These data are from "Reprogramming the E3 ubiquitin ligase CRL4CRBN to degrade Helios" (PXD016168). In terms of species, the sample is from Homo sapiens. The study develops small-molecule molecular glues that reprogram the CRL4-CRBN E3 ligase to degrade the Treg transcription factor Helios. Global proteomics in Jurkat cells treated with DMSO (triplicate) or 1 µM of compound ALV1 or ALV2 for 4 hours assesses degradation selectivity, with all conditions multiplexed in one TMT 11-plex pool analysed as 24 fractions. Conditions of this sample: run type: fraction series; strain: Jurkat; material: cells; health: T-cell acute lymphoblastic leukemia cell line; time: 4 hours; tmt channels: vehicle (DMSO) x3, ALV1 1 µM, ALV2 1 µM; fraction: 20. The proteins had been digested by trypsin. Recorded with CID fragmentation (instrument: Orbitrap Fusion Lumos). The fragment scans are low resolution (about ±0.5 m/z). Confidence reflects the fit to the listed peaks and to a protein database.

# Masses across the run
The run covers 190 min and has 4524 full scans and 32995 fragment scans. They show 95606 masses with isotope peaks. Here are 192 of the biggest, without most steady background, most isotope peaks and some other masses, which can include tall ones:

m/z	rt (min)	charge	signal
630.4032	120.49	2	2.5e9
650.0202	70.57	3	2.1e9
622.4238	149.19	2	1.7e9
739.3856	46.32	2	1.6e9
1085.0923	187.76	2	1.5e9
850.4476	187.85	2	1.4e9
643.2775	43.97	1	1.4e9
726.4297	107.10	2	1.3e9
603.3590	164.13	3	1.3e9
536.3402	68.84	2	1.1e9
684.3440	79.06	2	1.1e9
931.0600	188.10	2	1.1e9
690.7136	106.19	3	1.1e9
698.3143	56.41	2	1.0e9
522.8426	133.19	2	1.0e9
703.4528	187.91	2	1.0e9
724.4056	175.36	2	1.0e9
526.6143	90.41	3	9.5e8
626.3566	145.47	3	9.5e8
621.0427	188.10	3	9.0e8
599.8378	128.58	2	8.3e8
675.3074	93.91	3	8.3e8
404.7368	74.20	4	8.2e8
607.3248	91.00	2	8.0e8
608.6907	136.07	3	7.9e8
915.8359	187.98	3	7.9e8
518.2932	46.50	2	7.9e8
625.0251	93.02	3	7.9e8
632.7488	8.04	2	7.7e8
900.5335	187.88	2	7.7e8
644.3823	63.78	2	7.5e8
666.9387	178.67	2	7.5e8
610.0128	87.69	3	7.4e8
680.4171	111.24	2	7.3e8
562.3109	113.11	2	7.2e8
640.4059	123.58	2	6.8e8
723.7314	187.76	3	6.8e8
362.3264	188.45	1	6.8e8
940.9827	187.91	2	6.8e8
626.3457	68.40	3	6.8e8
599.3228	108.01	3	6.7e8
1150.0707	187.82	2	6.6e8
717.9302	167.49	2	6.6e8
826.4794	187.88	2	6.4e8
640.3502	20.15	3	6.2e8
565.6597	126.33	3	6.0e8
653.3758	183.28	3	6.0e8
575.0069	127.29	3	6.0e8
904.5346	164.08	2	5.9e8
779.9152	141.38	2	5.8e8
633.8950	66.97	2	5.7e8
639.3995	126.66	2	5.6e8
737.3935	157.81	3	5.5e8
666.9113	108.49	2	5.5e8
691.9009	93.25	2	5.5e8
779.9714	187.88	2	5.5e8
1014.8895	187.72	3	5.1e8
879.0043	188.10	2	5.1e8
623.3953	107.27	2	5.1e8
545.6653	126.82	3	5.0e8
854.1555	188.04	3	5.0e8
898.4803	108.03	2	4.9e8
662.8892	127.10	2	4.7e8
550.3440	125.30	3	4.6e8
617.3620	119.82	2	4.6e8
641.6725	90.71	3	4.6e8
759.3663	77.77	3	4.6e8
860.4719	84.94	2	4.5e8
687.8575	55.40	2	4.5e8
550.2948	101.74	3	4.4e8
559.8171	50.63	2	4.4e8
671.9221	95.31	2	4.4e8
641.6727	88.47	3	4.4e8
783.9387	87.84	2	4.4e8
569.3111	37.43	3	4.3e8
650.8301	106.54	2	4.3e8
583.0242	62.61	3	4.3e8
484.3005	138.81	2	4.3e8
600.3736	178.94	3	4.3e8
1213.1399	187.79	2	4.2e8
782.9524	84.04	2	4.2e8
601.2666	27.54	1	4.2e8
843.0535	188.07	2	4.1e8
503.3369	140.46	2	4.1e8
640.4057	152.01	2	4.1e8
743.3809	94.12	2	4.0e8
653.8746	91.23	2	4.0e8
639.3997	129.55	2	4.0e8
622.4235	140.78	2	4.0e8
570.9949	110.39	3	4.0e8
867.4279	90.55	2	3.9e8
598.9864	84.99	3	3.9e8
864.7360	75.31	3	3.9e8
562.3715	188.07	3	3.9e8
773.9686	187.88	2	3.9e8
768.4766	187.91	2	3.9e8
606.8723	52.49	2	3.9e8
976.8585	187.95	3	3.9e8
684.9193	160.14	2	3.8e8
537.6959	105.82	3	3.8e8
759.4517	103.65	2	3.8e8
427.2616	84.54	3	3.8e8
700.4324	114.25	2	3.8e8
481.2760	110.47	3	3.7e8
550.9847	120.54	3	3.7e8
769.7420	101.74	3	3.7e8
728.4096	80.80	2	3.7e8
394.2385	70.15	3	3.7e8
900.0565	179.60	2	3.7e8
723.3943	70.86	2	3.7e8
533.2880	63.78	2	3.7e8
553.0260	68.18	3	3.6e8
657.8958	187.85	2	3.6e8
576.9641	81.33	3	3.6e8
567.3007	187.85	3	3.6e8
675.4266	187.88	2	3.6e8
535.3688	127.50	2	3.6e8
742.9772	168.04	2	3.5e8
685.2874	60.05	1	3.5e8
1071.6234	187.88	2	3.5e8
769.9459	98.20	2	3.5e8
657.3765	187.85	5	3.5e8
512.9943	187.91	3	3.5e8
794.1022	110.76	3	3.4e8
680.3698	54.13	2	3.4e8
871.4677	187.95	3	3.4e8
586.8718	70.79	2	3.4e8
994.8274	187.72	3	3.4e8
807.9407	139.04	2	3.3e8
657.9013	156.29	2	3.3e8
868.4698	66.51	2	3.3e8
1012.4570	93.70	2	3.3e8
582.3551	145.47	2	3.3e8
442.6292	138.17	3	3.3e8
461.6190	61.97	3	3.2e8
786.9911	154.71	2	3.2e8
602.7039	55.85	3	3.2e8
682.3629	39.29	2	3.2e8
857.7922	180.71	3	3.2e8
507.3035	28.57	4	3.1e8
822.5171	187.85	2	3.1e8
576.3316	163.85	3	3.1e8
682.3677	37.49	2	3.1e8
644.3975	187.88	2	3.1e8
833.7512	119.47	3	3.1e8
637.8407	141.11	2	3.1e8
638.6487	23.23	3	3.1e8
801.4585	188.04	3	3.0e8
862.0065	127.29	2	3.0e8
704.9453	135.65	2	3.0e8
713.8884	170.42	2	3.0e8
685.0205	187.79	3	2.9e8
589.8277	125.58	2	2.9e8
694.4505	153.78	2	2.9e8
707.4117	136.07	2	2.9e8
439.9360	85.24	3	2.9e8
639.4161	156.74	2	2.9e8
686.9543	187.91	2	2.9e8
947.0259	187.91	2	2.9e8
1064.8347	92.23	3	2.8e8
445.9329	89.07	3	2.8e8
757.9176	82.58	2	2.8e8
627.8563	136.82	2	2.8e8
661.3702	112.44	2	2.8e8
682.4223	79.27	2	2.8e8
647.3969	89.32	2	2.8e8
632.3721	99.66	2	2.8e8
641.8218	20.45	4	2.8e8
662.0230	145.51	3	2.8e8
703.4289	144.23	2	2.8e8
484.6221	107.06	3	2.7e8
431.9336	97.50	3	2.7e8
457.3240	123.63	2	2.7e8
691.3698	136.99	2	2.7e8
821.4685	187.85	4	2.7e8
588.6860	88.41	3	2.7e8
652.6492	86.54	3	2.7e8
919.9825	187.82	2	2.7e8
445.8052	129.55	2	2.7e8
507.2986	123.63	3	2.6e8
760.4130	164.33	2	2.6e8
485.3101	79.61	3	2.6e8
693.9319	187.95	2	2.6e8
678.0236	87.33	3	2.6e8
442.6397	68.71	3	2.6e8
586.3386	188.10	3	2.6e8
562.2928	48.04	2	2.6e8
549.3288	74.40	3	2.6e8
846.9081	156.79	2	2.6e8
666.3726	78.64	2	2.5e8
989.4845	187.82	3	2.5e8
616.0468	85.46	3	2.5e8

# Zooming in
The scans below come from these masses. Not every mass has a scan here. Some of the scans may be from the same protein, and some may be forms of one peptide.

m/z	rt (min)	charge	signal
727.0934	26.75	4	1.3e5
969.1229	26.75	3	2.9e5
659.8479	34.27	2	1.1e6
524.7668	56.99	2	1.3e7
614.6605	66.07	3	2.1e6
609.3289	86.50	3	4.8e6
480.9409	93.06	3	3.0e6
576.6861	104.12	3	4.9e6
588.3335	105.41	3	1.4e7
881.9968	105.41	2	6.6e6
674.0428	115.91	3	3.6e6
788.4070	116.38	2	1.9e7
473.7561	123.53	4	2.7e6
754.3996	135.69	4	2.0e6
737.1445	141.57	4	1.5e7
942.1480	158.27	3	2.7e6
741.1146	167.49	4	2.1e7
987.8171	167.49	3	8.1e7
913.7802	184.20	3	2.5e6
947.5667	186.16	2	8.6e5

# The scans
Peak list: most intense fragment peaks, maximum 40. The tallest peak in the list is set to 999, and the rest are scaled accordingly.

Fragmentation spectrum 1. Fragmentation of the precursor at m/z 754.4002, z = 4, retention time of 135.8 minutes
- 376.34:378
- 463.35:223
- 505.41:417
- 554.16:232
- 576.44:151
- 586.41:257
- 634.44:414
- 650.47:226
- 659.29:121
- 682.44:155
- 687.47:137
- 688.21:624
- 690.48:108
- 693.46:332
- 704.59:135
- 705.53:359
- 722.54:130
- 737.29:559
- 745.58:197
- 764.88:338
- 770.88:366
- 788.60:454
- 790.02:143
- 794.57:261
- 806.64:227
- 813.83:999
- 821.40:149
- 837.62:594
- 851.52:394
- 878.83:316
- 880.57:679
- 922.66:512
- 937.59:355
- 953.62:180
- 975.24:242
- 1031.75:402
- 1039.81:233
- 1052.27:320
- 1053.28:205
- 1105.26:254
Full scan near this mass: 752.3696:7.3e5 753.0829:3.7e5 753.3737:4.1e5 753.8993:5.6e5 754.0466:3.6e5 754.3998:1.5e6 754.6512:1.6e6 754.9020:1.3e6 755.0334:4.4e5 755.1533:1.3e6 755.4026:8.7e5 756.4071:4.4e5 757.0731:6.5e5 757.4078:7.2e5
Shortlist: {"[+229.1629]-ENGYPFPHPERPGGAIIFTAEEK[+229.1629]": "99%"}
Ion assignments: 376.34 [y1], 505.41 [y2], 586.41 [b8^2], 634.44 [y3], 650.47 [b16^3], 687.47 [y4-H2O], 688.21 [b17^3], 693.46 [b4], 705.53 [y4], 722.54 [y12-H2O^2], 737.29 [b18^3], 770.88 [b19^3], 794.57 [b20^3], 806.64 [y5], 837.62 [b21^3], 922.66 [y15^2], 937.59 [b6], 953.62 [y6], 975.24 [b16^2], 1031.75 [b17^2], 1039.81 [y17^2], 1105.26 [b18^2]

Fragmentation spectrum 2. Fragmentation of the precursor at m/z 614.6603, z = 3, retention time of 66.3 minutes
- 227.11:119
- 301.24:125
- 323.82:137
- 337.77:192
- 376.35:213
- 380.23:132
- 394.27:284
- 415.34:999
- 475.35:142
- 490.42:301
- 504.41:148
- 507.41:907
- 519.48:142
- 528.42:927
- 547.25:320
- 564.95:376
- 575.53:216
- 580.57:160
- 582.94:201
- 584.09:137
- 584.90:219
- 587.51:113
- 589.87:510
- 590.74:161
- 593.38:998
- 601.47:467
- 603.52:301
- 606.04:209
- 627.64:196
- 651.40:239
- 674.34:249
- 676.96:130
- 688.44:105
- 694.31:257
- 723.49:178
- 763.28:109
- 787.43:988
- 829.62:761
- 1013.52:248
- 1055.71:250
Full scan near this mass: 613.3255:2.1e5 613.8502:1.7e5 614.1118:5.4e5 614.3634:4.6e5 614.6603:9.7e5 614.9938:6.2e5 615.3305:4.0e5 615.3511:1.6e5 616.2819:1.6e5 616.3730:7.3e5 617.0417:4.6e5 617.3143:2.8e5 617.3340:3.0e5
Shortlist: {"[+229.1629]-M[+15.9949]C[+57.0215]HLPEPELNK[+229.1629]": "99%"}
Ion assignments: 337.77 [b3^2], 376.35 [y1], 394.27 [b4^2], 415.34 [y5^2], 490.42 [y2], 507.41 [b6^2], 519.48 [y7-H2O^2], 528.42 [y7^2], 584.90 [y8^2], 603.52 [y3], 674.34 [b3], 676.96 [b9^2], 787.43 [b4], 829.62 [y5], 1013.52 [b6], 1055.71 [y7]

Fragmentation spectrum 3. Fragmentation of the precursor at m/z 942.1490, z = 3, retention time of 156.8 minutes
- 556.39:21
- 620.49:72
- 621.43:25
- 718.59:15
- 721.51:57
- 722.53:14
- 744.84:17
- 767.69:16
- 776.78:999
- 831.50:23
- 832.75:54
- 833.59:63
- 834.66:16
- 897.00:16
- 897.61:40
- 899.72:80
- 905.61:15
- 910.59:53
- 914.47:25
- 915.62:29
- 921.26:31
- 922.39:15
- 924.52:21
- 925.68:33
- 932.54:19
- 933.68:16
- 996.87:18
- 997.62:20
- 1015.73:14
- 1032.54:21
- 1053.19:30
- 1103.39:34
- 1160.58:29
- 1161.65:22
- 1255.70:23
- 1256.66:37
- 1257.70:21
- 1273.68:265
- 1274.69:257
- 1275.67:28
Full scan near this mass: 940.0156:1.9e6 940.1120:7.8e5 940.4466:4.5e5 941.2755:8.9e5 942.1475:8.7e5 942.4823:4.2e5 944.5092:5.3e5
Shortlist: {"NENPVDYTVQIPPSTTYAITPM[+15.9949]K[+229.1629]": "90%"}
Ion assignments: 620.49 [y3], 621.43 [y3 isotope], 721.51 [y4], 722.53 [y4 isotope], 776.78 [y12^2], 905.61 [y6], 1032.54 [b9], 1160.58 [b10], 1161.65 [b10 isotope], 1255.70 [b11-H2O], 1256.66 [b11-NH3], 1257.70 [b11-NH3 isotope], 1273.68 [b11], 1274.69 [b11 isotope]

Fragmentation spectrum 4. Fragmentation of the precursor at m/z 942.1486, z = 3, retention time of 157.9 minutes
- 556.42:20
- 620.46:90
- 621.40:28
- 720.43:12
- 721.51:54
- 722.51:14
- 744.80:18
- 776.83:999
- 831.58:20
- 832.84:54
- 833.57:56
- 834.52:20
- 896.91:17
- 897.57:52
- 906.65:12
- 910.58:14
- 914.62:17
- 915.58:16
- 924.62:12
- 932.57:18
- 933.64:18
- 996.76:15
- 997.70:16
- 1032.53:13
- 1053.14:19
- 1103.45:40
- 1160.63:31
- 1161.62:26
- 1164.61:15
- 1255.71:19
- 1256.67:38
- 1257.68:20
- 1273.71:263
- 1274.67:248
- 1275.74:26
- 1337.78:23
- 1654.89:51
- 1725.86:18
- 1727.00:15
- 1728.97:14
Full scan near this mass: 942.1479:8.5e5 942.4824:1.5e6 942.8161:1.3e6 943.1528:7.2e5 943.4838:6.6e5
Same precursor as scan 3. Recurring here: that scan's b9, b10, b11, y3, y4 and y12^2.
Shortlist: {"NENPVDYTVQIPPSTTYAITPM[+15.9949]K[+229.1629]": "90%"}
Ion assignments: 620.46 [y3], 621.40 [y3 isotope], 721.51 [y4], 722.51 [y4 isotope], 776.83 [y12^2], 1032.53 [b9], 1103.45 [b20^2], 1160.63 [b10], 1161.62 [b10 isotope], 1256.67 [b11-NH3], 1257.68 [b11-NH3 isotope], 1273.71 [b11], 1274.67 [b11 isotope]

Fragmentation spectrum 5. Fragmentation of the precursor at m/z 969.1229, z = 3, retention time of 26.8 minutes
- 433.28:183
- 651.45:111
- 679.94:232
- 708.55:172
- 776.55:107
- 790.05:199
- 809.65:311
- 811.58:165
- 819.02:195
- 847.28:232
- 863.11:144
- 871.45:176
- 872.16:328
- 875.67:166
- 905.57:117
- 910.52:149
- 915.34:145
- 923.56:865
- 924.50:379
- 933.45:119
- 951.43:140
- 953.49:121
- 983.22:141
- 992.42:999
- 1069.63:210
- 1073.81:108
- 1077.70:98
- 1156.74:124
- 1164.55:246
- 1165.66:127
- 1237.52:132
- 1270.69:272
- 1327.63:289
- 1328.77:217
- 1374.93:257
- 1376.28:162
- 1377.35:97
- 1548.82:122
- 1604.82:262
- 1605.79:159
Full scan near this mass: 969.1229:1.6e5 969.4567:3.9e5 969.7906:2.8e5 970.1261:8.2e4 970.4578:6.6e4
Shortlist: {"[+229.1629]-GSGGASYNPGSHGGYGGGSGGGSSYQGK[+229.1629]": "99%"}
Ion assignments: 433.28 [y2], 651.45 [b12^2], 679.94 [b13^2], 708.55 [b14^2], 790.05 [b15^2], 809.65 [b7 or b16-H2O^2], 811.58 [y5], 847.28 [b17^2], 871.45 [y17^2], 875.67 [b18^2], 905.57 [b8-H2O], 915.34 [y18^2], 923.56 [b8], 924.50 [b8 isotope], 983.22 [y20-H2O^2], 992.42 [y20^2], 1069.63 [y9], 1077.70 [b10], 1156.74 [y10], 1164.55 [b11], 1165.66 [b11 isotope], 1237.52 [b26^2], 1270.69 [y12], 1327.63 [y13], 1328.77 [y13 isotope], 1604.82 [y16], 1605.79 [y16 isotope]

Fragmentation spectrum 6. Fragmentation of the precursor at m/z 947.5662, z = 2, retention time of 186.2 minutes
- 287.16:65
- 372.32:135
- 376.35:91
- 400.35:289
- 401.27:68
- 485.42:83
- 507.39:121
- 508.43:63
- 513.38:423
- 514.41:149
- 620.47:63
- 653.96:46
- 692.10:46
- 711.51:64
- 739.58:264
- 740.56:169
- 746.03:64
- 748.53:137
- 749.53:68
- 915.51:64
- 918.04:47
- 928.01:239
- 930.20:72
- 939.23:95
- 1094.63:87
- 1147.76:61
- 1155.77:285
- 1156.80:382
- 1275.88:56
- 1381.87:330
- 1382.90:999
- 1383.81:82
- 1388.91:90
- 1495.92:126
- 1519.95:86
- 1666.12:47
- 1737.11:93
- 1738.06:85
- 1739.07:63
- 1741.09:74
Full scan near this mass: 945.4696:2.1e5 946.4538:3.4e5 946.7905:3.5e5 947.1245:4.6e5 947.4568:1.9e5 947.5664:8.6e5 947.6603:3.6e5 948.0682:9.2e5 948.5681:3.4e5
Shortlist: {"[+229.1629]-GLLPEPNPVQIMK[+229.1629]": "99%"}
Ion assignments: 287.16 [b1], 372.32 [a2], 376.35 [y1], 400.35 [b2], 401.27 [b2 isotope], 485.42 [a3], 507.39 [y2], 513.38 [b3], 514.41 [b3 isotope], 620.47 [y3], 711.51 [a5], 739.58 [b5], 748.53 [y4], 749.53 [y4 isotope], 1155.77 [y8], 1381.87 [y10]

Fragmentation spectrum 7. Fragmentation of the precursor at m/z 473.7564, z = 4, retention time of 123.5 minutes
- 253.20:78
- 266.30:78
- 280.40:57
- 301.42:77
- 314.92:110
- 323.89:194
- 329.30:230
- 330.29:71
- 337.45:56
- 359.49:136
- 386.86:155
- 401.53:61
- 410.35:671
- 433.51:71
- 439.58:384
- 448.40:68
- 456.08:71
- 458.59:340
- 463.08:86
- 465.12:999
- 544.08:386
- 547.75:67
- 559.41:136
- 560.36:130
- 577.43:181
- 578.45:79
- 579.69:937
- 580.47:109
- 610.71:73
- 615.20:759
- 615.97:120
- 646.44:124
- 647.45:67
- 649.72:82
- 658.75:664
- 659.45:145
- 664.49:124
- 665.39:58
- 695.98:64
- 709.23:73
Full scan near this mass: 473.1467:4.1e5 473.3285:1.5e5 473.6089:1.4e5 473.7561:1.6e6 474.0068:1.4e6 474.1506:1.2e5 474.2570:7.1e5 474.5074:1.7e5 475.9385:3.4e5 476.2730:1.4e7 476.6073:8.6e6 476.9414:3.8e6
Shortlist: {"[+229.1629]-VFTSAAFHELGLHPH": "98%"}
Ion assignments: 253.20 [y2], 329.30 [b1], 386.86 [y10^3], 410.35 [y11^3], 439.58 [y12^3], 448.40 [a2], 544.08 [y9^2], 559.41 [b3-H2O], 560.36 [y5], 577.43 [b3], 578.45 [b3 isotope], 579.69 [y10^2 or b14^3], 615.20 [y11^2], 646.44 [b4-H2O], 647.45 [b4-H2O isotope], 658.75 [y12^2], 664.49 [b4], 665.39 [b4 isotope]

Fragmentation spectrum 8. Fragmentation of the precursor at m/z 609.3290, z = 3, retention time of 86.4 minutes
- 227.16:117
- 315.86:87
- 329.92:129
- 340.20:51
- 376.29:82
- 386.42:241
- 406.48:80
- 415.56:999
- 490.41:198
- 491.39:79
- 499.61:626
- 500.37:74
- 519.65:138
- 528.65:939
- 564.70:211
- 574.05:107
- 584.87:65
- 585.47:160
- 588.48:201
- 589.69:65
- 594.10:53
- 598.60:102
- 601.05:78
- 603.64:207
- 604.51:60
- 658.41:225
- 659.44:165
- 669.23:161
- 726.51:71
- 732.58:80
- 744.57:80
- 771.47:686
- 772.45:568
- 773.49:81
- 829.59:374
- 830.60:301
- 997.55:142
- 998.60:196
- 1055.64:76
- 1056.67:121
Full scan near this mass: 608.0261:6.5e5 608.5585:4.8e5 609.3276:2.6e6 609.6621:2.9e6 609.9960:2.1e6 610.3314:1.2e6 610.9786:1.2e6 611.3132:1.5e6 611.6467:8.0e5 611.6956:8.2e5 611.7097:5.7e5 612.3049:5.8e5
Against scan 2, this peptide measures about 15.99 Da lighter. The peaks in common include scan 2's y1, y2, y5, y5^2, y7, y7^2 and y8^2. Shifted by that mass, divided by the ion's charge: scan 2's b3 to 658.41, b3^2 to 329.92, b4 to 771.47, b4^2 to 386.42, b6 to 997.55.
Shortlist: {"[+229.1629]-MC[+57.0215]HLPEPELNK[+229.1629]": "99%"}
Ion assignments: 329.92 [b3^2], 376.29 [y1], 386.42 [b4^2], 406.48 [y5-H2O^2], 415.56 [y5^2], 490.41 [y2], 491.39 [y2 isotope], 499.61 [b6^2], 528.65 [y7^2], 584.87 [y8^2], 658.41 [b3], 669.23 [b9^2], 732.58 [y4], 771.47 [b4], 829.59 [y5], 997.55 [b6], 1055.64 [y7]

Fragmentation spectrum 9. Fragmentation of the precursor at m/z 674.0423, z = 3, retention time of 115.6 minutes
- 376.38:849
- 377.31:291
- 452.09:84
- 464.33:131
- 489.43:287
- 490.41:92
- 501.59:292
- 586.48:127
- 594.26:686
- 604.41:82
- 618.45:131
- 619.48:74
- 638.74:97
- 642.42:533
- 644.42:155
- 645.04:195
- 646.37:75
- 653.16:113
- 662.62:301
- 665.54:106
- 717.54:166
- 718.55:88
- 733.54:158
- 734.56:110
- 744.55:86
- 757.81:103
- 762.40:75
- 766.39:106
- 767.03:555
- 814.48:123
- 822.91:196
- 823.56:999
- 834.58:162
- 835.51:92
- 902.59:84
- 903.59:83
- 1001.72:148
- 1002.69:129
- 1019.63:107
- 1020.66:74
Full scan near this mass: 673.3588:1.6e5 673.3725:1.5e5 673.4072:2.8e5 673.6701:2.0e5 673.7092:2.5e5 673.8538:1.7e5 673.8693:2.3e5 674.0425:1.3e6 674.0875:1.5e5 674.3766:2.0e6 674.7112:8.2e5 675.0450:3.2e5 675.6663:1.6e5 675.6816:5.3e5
Shortlist: {"[+229.1629]-FSPGVGQVNATDEIK[+229.1629]": "99%"}
Ion assignments: 376.38 [y1], 452.09 [b7^2], 464.33 [b2], 489.43 [y2], 490.41 [y2 isotope], 501.59 [b8^2 or y7-H2O^2], 594.26 [b10^2], 618.45 [y3 or b4], 644.42 [b11^2], 717.54 [b5], 718.55 [b5 isotope], 733.54 [y4], 766.39 [b13^2], 822.91 [b14^2 or y14^2], 834.58 [y5], 835.51 [y5 isotope], 902.59 [b7], 1001.72 [b8], 1019.63 [y7], 1020.66 [y7 isotope]

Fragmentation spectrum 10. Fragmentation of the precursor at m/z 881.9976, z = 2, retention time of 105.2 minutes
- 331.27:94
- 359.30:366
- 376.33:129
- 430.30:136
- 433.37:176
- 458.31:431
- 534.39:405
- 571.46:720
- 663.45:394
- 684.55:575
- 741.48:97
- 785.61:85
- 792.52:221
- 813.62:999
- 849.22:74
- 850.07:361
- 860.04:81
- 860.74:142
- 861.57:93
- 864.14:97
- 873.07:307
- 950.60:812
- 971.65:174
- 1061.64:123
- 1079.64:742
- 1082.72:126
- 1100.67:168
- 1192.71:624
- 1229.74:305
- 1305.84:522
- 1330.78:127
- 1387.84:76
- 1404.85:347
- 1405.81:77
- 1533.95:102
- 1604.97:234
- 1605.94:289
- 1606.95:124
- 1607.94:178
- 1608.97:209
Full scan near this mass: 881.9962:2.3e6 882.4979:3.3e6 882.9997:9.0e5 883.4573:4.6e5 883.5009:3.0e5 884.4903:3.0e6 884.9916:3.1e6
Shortlist: {"[+229.1629]-EVLLEASEETGK[+229.1629]": "99%"}
Ion assignments: 331.27 [a1], 359.30 [b1], 376.33 [y1], 430.30 [a2], 433.37 [y2], 458.31 [b2], 534.39 [y3], 571.46 [b3], 663.45 [y4], 684.55 [b4], 785.61 [a5], 792.52 [y5], 813.62 [b5], 873.07 [precursor-H2O^2], 950.60 [y7], 971.65 [b7], 1061.64 [y8-H2O], 1079.64 [y8], 1082.72 [b8-H2O], 1100.67 [b8], 1192.71 [y9], 1229.74 [b9], 1305.84 [y10], 1330.78 [b10], 1404.85 [y11], 1405.81 [y11 isotope]

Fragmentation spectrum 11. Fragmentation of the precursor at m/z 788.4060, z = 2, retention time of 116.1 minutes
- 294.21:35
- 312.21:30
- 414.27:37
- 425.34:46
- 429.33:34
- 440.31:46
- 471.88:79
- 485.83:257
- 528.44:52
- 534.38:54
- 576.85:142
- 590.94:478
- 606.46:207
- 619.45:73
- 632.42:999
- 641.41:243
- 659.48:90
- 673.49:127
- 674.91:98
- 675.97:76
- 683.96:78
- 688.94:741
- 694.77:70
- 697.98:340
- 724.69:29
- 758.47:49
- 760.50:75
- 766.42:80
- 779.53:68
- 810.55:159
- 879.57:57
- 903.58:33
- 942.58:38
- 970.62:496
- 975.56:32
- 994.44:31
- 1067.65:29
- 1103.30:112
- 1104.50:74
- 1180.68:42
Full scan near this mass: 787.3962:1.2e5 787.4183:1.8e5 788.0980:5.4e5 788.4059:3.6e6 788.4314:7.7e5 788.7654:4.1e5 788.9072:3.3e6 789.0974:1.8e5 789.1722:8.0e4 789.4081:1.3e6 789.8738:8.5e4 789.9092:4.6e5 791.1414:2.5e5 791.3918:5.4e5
Shortlist: {"[+229.1629]-ALGSDHC[+57.0215]PITLY": "99%"}
Ion assignments: 414.27 [b2], 485.83 [b7^2], 534.38 [b8^2], 590.94 [b9^2], 606.46 [y5], 632.42 [b10-H2O^2], 641.41 [b10^2], 673.49 [b5], 688.94 [b11-H2O^2], 697.98 [b11^2], 766.42 [y6], 779.53 [precursor-H2O^2], 810.55 [b6], 903.58 [y7], 942.58 [a7], 970.62 [b7], 1067.65 [b8], 1180.68 [b9]

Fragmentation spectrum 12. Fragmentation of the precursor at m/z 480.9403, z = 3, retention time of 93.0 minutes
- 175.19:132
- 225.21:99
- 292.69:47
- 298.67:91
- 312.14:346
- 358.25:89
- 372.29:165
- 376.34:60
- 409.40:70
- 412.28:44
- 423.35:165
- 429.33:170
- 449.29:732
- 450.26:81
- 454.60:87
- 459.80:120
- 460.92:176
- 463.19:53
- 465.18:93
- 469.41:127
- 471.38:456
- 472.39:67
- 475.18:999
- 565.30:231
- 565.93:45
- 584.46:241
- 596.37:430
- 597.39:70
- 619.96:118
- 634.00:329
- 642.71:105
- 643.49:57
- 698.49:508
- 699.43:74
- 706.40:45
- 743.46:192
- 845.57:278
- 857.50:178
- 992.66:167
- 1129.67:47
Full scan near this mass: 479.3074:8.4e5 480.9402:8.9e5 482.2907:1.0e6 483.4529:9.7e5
Shortlist: {"[+229.1629]-QILNFFHHR": "99%"}
Ion assignments: 175.19 [y1], 225.21 [y3^2], 292.69 [b3^2], 298.67 [y4^2], 312.14 [y2], 358.25 [b1], 372.29 [y5^2], 423.35 [b5^2], 429.33 [y6^2], 449.29 [y3], 450.26 [y3 isotope], 471.38 [b2], 472.39 [b2 isotope], 475.18 [precursor-H2O^3], 565.30 [b7^2], 584.46 [b3], 596.37 [y4], 597.39 [y4 isotope], 634.00 [b8^2], 698.49 [b4], 699.43 [b4 isotope], 743.46 [y5], 845.57 [b5], 857.50 [y6], 992.66 [b6], 1129.67 [b7]

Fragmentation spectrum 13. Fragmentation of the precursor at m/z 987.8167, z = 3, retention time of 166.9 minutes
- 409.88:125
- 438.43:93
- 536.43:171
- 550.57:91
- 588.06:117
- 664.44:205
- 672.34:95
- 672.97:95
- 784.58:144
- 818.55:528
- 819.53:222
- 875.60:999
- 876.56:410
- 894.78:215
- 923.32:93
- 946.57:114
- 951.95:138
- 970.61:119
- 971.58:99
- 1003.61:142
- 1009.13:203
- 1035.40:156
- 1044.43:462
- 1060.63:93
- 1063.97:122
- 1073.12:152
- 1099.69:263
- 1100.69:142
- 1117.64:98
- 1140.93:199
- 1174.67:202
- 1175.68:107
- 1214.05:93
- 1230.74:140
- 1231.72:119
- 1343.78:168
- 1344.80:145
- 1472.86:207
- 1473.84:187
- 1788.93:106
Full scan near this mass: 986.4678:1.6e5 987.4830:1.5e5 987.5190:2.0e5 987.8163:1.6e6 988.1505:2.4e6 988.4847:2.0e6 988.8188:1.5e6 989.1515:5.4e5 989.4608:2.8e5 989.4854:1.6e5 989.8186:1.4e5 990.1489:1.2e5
Shortlist: {"[+229.1629]-LQEALDAEMLEDEAGGGGAGPGGAC[+57.0215]K[+229.1629]": "99%"}
Ion assignments: 409.88 [y6^2], 438.43 [y7^2], 536.43 [y2], 550.57 [b8^2 or y11-H2O^2], 588.06 [y12^2], 664.44 [y4], 784.58 [b5], 818.55 [y6], 819.53 [y6 isotope], 875.60 [y7], 876.56 [y7 isotope], 894.78 [b14^2], 946.57 [y8], 951.95 [b16^2], 970.61 [b7], 1003.61 [y9], 1044.43 [b19^2], 1060.63 [y10], 1099.69 [b8], 1100.69 [b8 isotope], 1117.64 [y11], 1140.93 [b22-H2O^2], 1174.67 [y12], 1175.68 [y12 isotope], 1214.05 [b24^2], 1230.74 [b9], 1231.72 [b9 isotope], 1343.78 [b10], 1344.80 [b10 isotope], 1472.86 [b11], 1473.84 [b11 isotope]

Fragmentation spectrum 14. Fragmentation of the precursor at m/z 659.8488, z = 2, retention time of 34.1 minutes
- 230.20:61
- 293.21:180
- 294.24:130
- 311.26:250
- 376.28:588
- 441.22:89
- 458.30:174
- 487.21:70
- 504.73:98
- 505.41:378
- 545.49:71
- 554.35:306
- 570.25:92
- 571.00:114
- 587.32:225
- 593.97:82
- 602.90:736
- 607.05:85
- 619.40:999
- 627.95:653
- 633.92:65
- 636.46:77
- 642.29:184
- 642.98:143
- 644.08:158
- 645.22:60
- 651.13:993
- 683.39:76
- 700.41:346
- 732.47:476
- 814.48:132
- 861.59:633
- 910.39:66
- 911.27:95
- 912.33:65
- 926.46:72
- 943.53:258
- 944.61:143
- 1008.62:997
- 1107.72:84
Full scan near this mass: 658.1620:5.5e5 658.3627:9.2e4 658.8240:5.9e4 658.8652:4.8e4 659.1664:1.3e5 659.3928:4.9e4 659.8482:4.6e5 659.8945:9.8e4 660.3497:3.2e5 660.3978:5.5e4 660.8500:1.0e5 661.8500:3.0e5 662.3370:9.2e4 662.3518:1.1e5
Shortlist: {"NPVM[+15.9949]ELNEK[+229.1629]": "99%"}
Ion assignments: 293.21 [b3-H2O], 311.26 [b3], 376.28 [y1], 441.22 [b4-NH3], 458.30 [b4], 504.73 [y6^2], 505.41 [y2], 545.49 [y7-H2O^2], 554.35 [y7^2], 570.25 [b5-NH3], 587.32 [b5], 593.97 [y8-H2O^2], 602.90 [y8^2], 619.40 [y3], 651.13 [precursor-H2O^2], 683.39 [b6-NH3], 700.41 [b6], 732.47 [y4], 814.48 [b7], 861.59 [y5], 926.46 [b8-NH3], 943.53 [b8], 944.61 [b8 isotope], 1008.62 [y6], 1107.72 [y7]

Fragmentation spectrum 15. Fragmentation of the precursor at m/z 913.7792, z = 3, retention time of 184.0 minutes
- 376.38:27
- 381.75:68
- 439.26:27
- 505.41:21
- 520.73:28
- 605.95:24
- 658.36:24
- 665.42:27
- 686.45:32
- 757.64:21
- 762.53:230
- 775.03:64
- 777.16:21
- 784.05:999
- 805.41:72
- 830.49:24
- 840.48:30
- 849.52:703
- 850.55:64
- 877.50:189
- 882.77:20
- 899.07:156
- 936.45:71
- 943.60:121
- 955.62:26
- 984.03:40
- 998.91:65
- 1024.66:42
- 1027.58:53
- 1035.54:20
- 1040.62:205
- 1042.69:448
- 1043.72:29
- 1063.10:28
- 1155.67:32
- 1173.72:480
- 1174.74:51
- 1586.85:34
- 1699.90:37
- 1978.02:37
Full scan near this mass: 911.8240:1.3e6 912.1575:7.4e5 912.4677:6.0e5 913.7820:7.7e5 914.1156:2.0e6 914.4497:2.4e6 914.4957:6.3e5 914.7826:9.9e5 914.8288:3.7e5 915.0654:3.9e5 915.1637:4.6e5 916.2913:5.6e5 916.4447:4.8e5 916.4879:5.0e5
Shortlist: {"VLEC[+57.0215]LASGIVMPDGSGIYDPC[+57.0215]EK[+229.1629]": "99%"}
Ion assignments: 376.38 [y1], 381.75 [y4^2], 439.26 [y5^2], 505.41 [y2], 605.95 [y8^2], 658.36 [a6], 665.42 [y3], 686.45 [b6], 762.53 [y4], 775.03 [y12-H2O^2], 784.05 [y12^2], 830.49 [b8], 840.48 [y13-H2O^2], 849.52 [y13^2], 877.50 [y5], 899.07 [y14^2], 943.60 [b9], 955.62 [y15^2], 984.03 [y16^2], 1024.66 [b10-H2O], 1027.58 [y17^2], 1040.62 [y6], 1042.69 [b10], 1043.72 [b10 isotope], 1063.10 [y18^2], 1155.67 [b11-H2O], 1173.72 [b11], 1174.74 [b11 isotope], 1586.85 [b16], 1699.90 [b17], 1978.02 [b19]

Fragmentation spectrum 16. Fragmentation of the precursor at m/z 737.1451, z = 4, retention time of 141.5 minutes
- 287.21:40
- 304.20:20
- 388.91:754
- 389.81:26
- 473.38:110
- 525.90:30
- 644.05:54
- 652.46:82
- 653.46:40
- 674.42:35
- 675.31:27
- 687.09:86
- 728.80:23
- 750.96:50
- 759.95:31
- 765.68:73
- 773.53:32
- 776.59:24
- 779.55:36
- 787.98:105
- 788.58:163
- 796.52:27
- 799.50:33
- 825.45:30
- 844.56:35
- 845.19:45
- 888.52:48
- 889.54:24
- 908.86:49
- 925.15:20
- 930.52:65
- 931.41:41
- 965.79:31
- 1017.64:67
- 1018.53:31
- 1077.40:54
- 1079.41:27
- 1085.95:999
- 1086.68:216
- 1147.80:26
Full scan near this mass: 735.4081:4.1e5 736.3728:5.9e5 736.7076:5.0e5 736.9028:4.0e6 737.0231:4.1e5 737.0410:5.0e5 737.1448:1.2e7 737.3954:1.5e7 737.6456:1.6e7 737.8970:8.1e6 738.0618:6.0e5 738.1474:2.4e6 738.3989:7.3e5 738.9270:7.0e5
Shortlist: {"[+229.1629]-NSENVDELQLPEGFRPDFRPK[+229.1629]": "99%"}
Ion assignments: 388.91 [y4^2], 473.38 [y2], 674.42 [b4], 773.53 [b5], 776.59 [y4], 787.98 [y11^2], 799.50 [b12^2], 844.56 [y12^2], 888.52 [b6], 889.54 [b6 isotope], 1017.64 [b7], 1018.53 [b7 isotope], 1085.95 [b17^2]

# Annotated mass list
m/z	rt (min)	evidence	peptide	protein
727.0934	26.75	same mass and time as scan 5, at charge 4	[+229.1629]-GSGGASYNPGSHGGYGGGSGGGSSYQGK[+229.1629]	ILF3
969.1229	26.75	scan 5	[+229.1629]-GSGGASYNPGSHGGYGGGSGGGSSYQGK[+229.1629]	ILF3
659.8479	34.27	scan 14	NPVM[+15.9949]ELNEK[+229.1629]	ILF3 (or a close relative)
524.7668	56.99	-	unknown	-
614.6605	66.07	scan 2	[+229.1629]-M[+15.9949]C[+57.0215]HLPEPELNK[+229.1629]	PRKCQ
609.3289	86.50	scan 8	[+229.1629]-MC[+57.0215]HLPEPELNK[+229.1629]	PRKCQ
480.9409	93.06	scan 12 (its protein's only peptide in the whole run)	[+229.1629]-QILNFFHHR	RIMOC1 (rests on one peptide)
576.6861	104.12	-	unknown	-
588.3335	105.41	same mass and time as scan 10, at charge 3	[+229.1629]-EVLLEASEETGK[+229.1629]	URI1
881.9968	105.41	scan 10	[+229.1629]-EVLLEASEETGK[+229.1629]	URI1
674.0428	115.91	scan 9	[+229.1629]-FSPGVGQVNATDEIK[+229.1629]	UBR2
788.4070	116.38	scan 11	[+229.1629]-ALGSDHC[+57.0215]PITLY	APEX1
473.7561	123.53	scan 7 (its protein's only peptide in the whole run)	[+229.1629]-VFTSAAFHELGLHPH	DDX31 (rests on one peptide)
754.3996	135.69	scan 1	[+229.1629]-ENGYPFPHPERPGGAIIFTAEEK[+229.1629]	REXO1
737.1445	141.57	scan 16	[+229.1629]-NSENVDELQLPEGFRPDFRPK[+229.1629]	UBR2
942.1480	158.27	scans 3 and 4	NENPVDYTVQIPPSTTYAITPM[+15.9949]K[+229.1629]	ILF3
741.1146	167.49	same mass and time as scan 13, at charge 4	[+229.1629]-LQEALDAEMLEDEAGGGGAGPGGAC[+57.0215]K[+229.1629]	HNRNPUL2
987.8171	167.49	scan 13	[+229.1629]-LQEALDAEMLEDEAGGGGAGPGGAC[+57.0215]K[+229.1629]	HNRNPUL2
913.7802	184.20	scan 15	VLEC[+57.0215]LASGIVMPDGSGIYDPC[+57.0215]EK[+229.1629]	ILF3
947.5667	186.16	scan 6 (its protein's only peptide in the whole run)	[+229.1629]-GLLPEPNPVQIMK[+229.1629]	RAVER2 (rests on one peptide)

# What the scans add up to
- Scans 3, 4, 5, 14 and 15: 4 peptides of Interleukin enhancer-binding factor 3 (ILF3, Q12906). These scans cover residues 275-297, 349-371, 527-535 and 822-849 of its 894 residues. 1 of the peptides could also come from a close relative.
- Scans 9 and 16: 2 peptides of E3 ubiquitin-protein ligase UBR2 (UBR2, Q8IWV8). These scans cover residues 765-779 and 1274-1294 of its 1755 residues.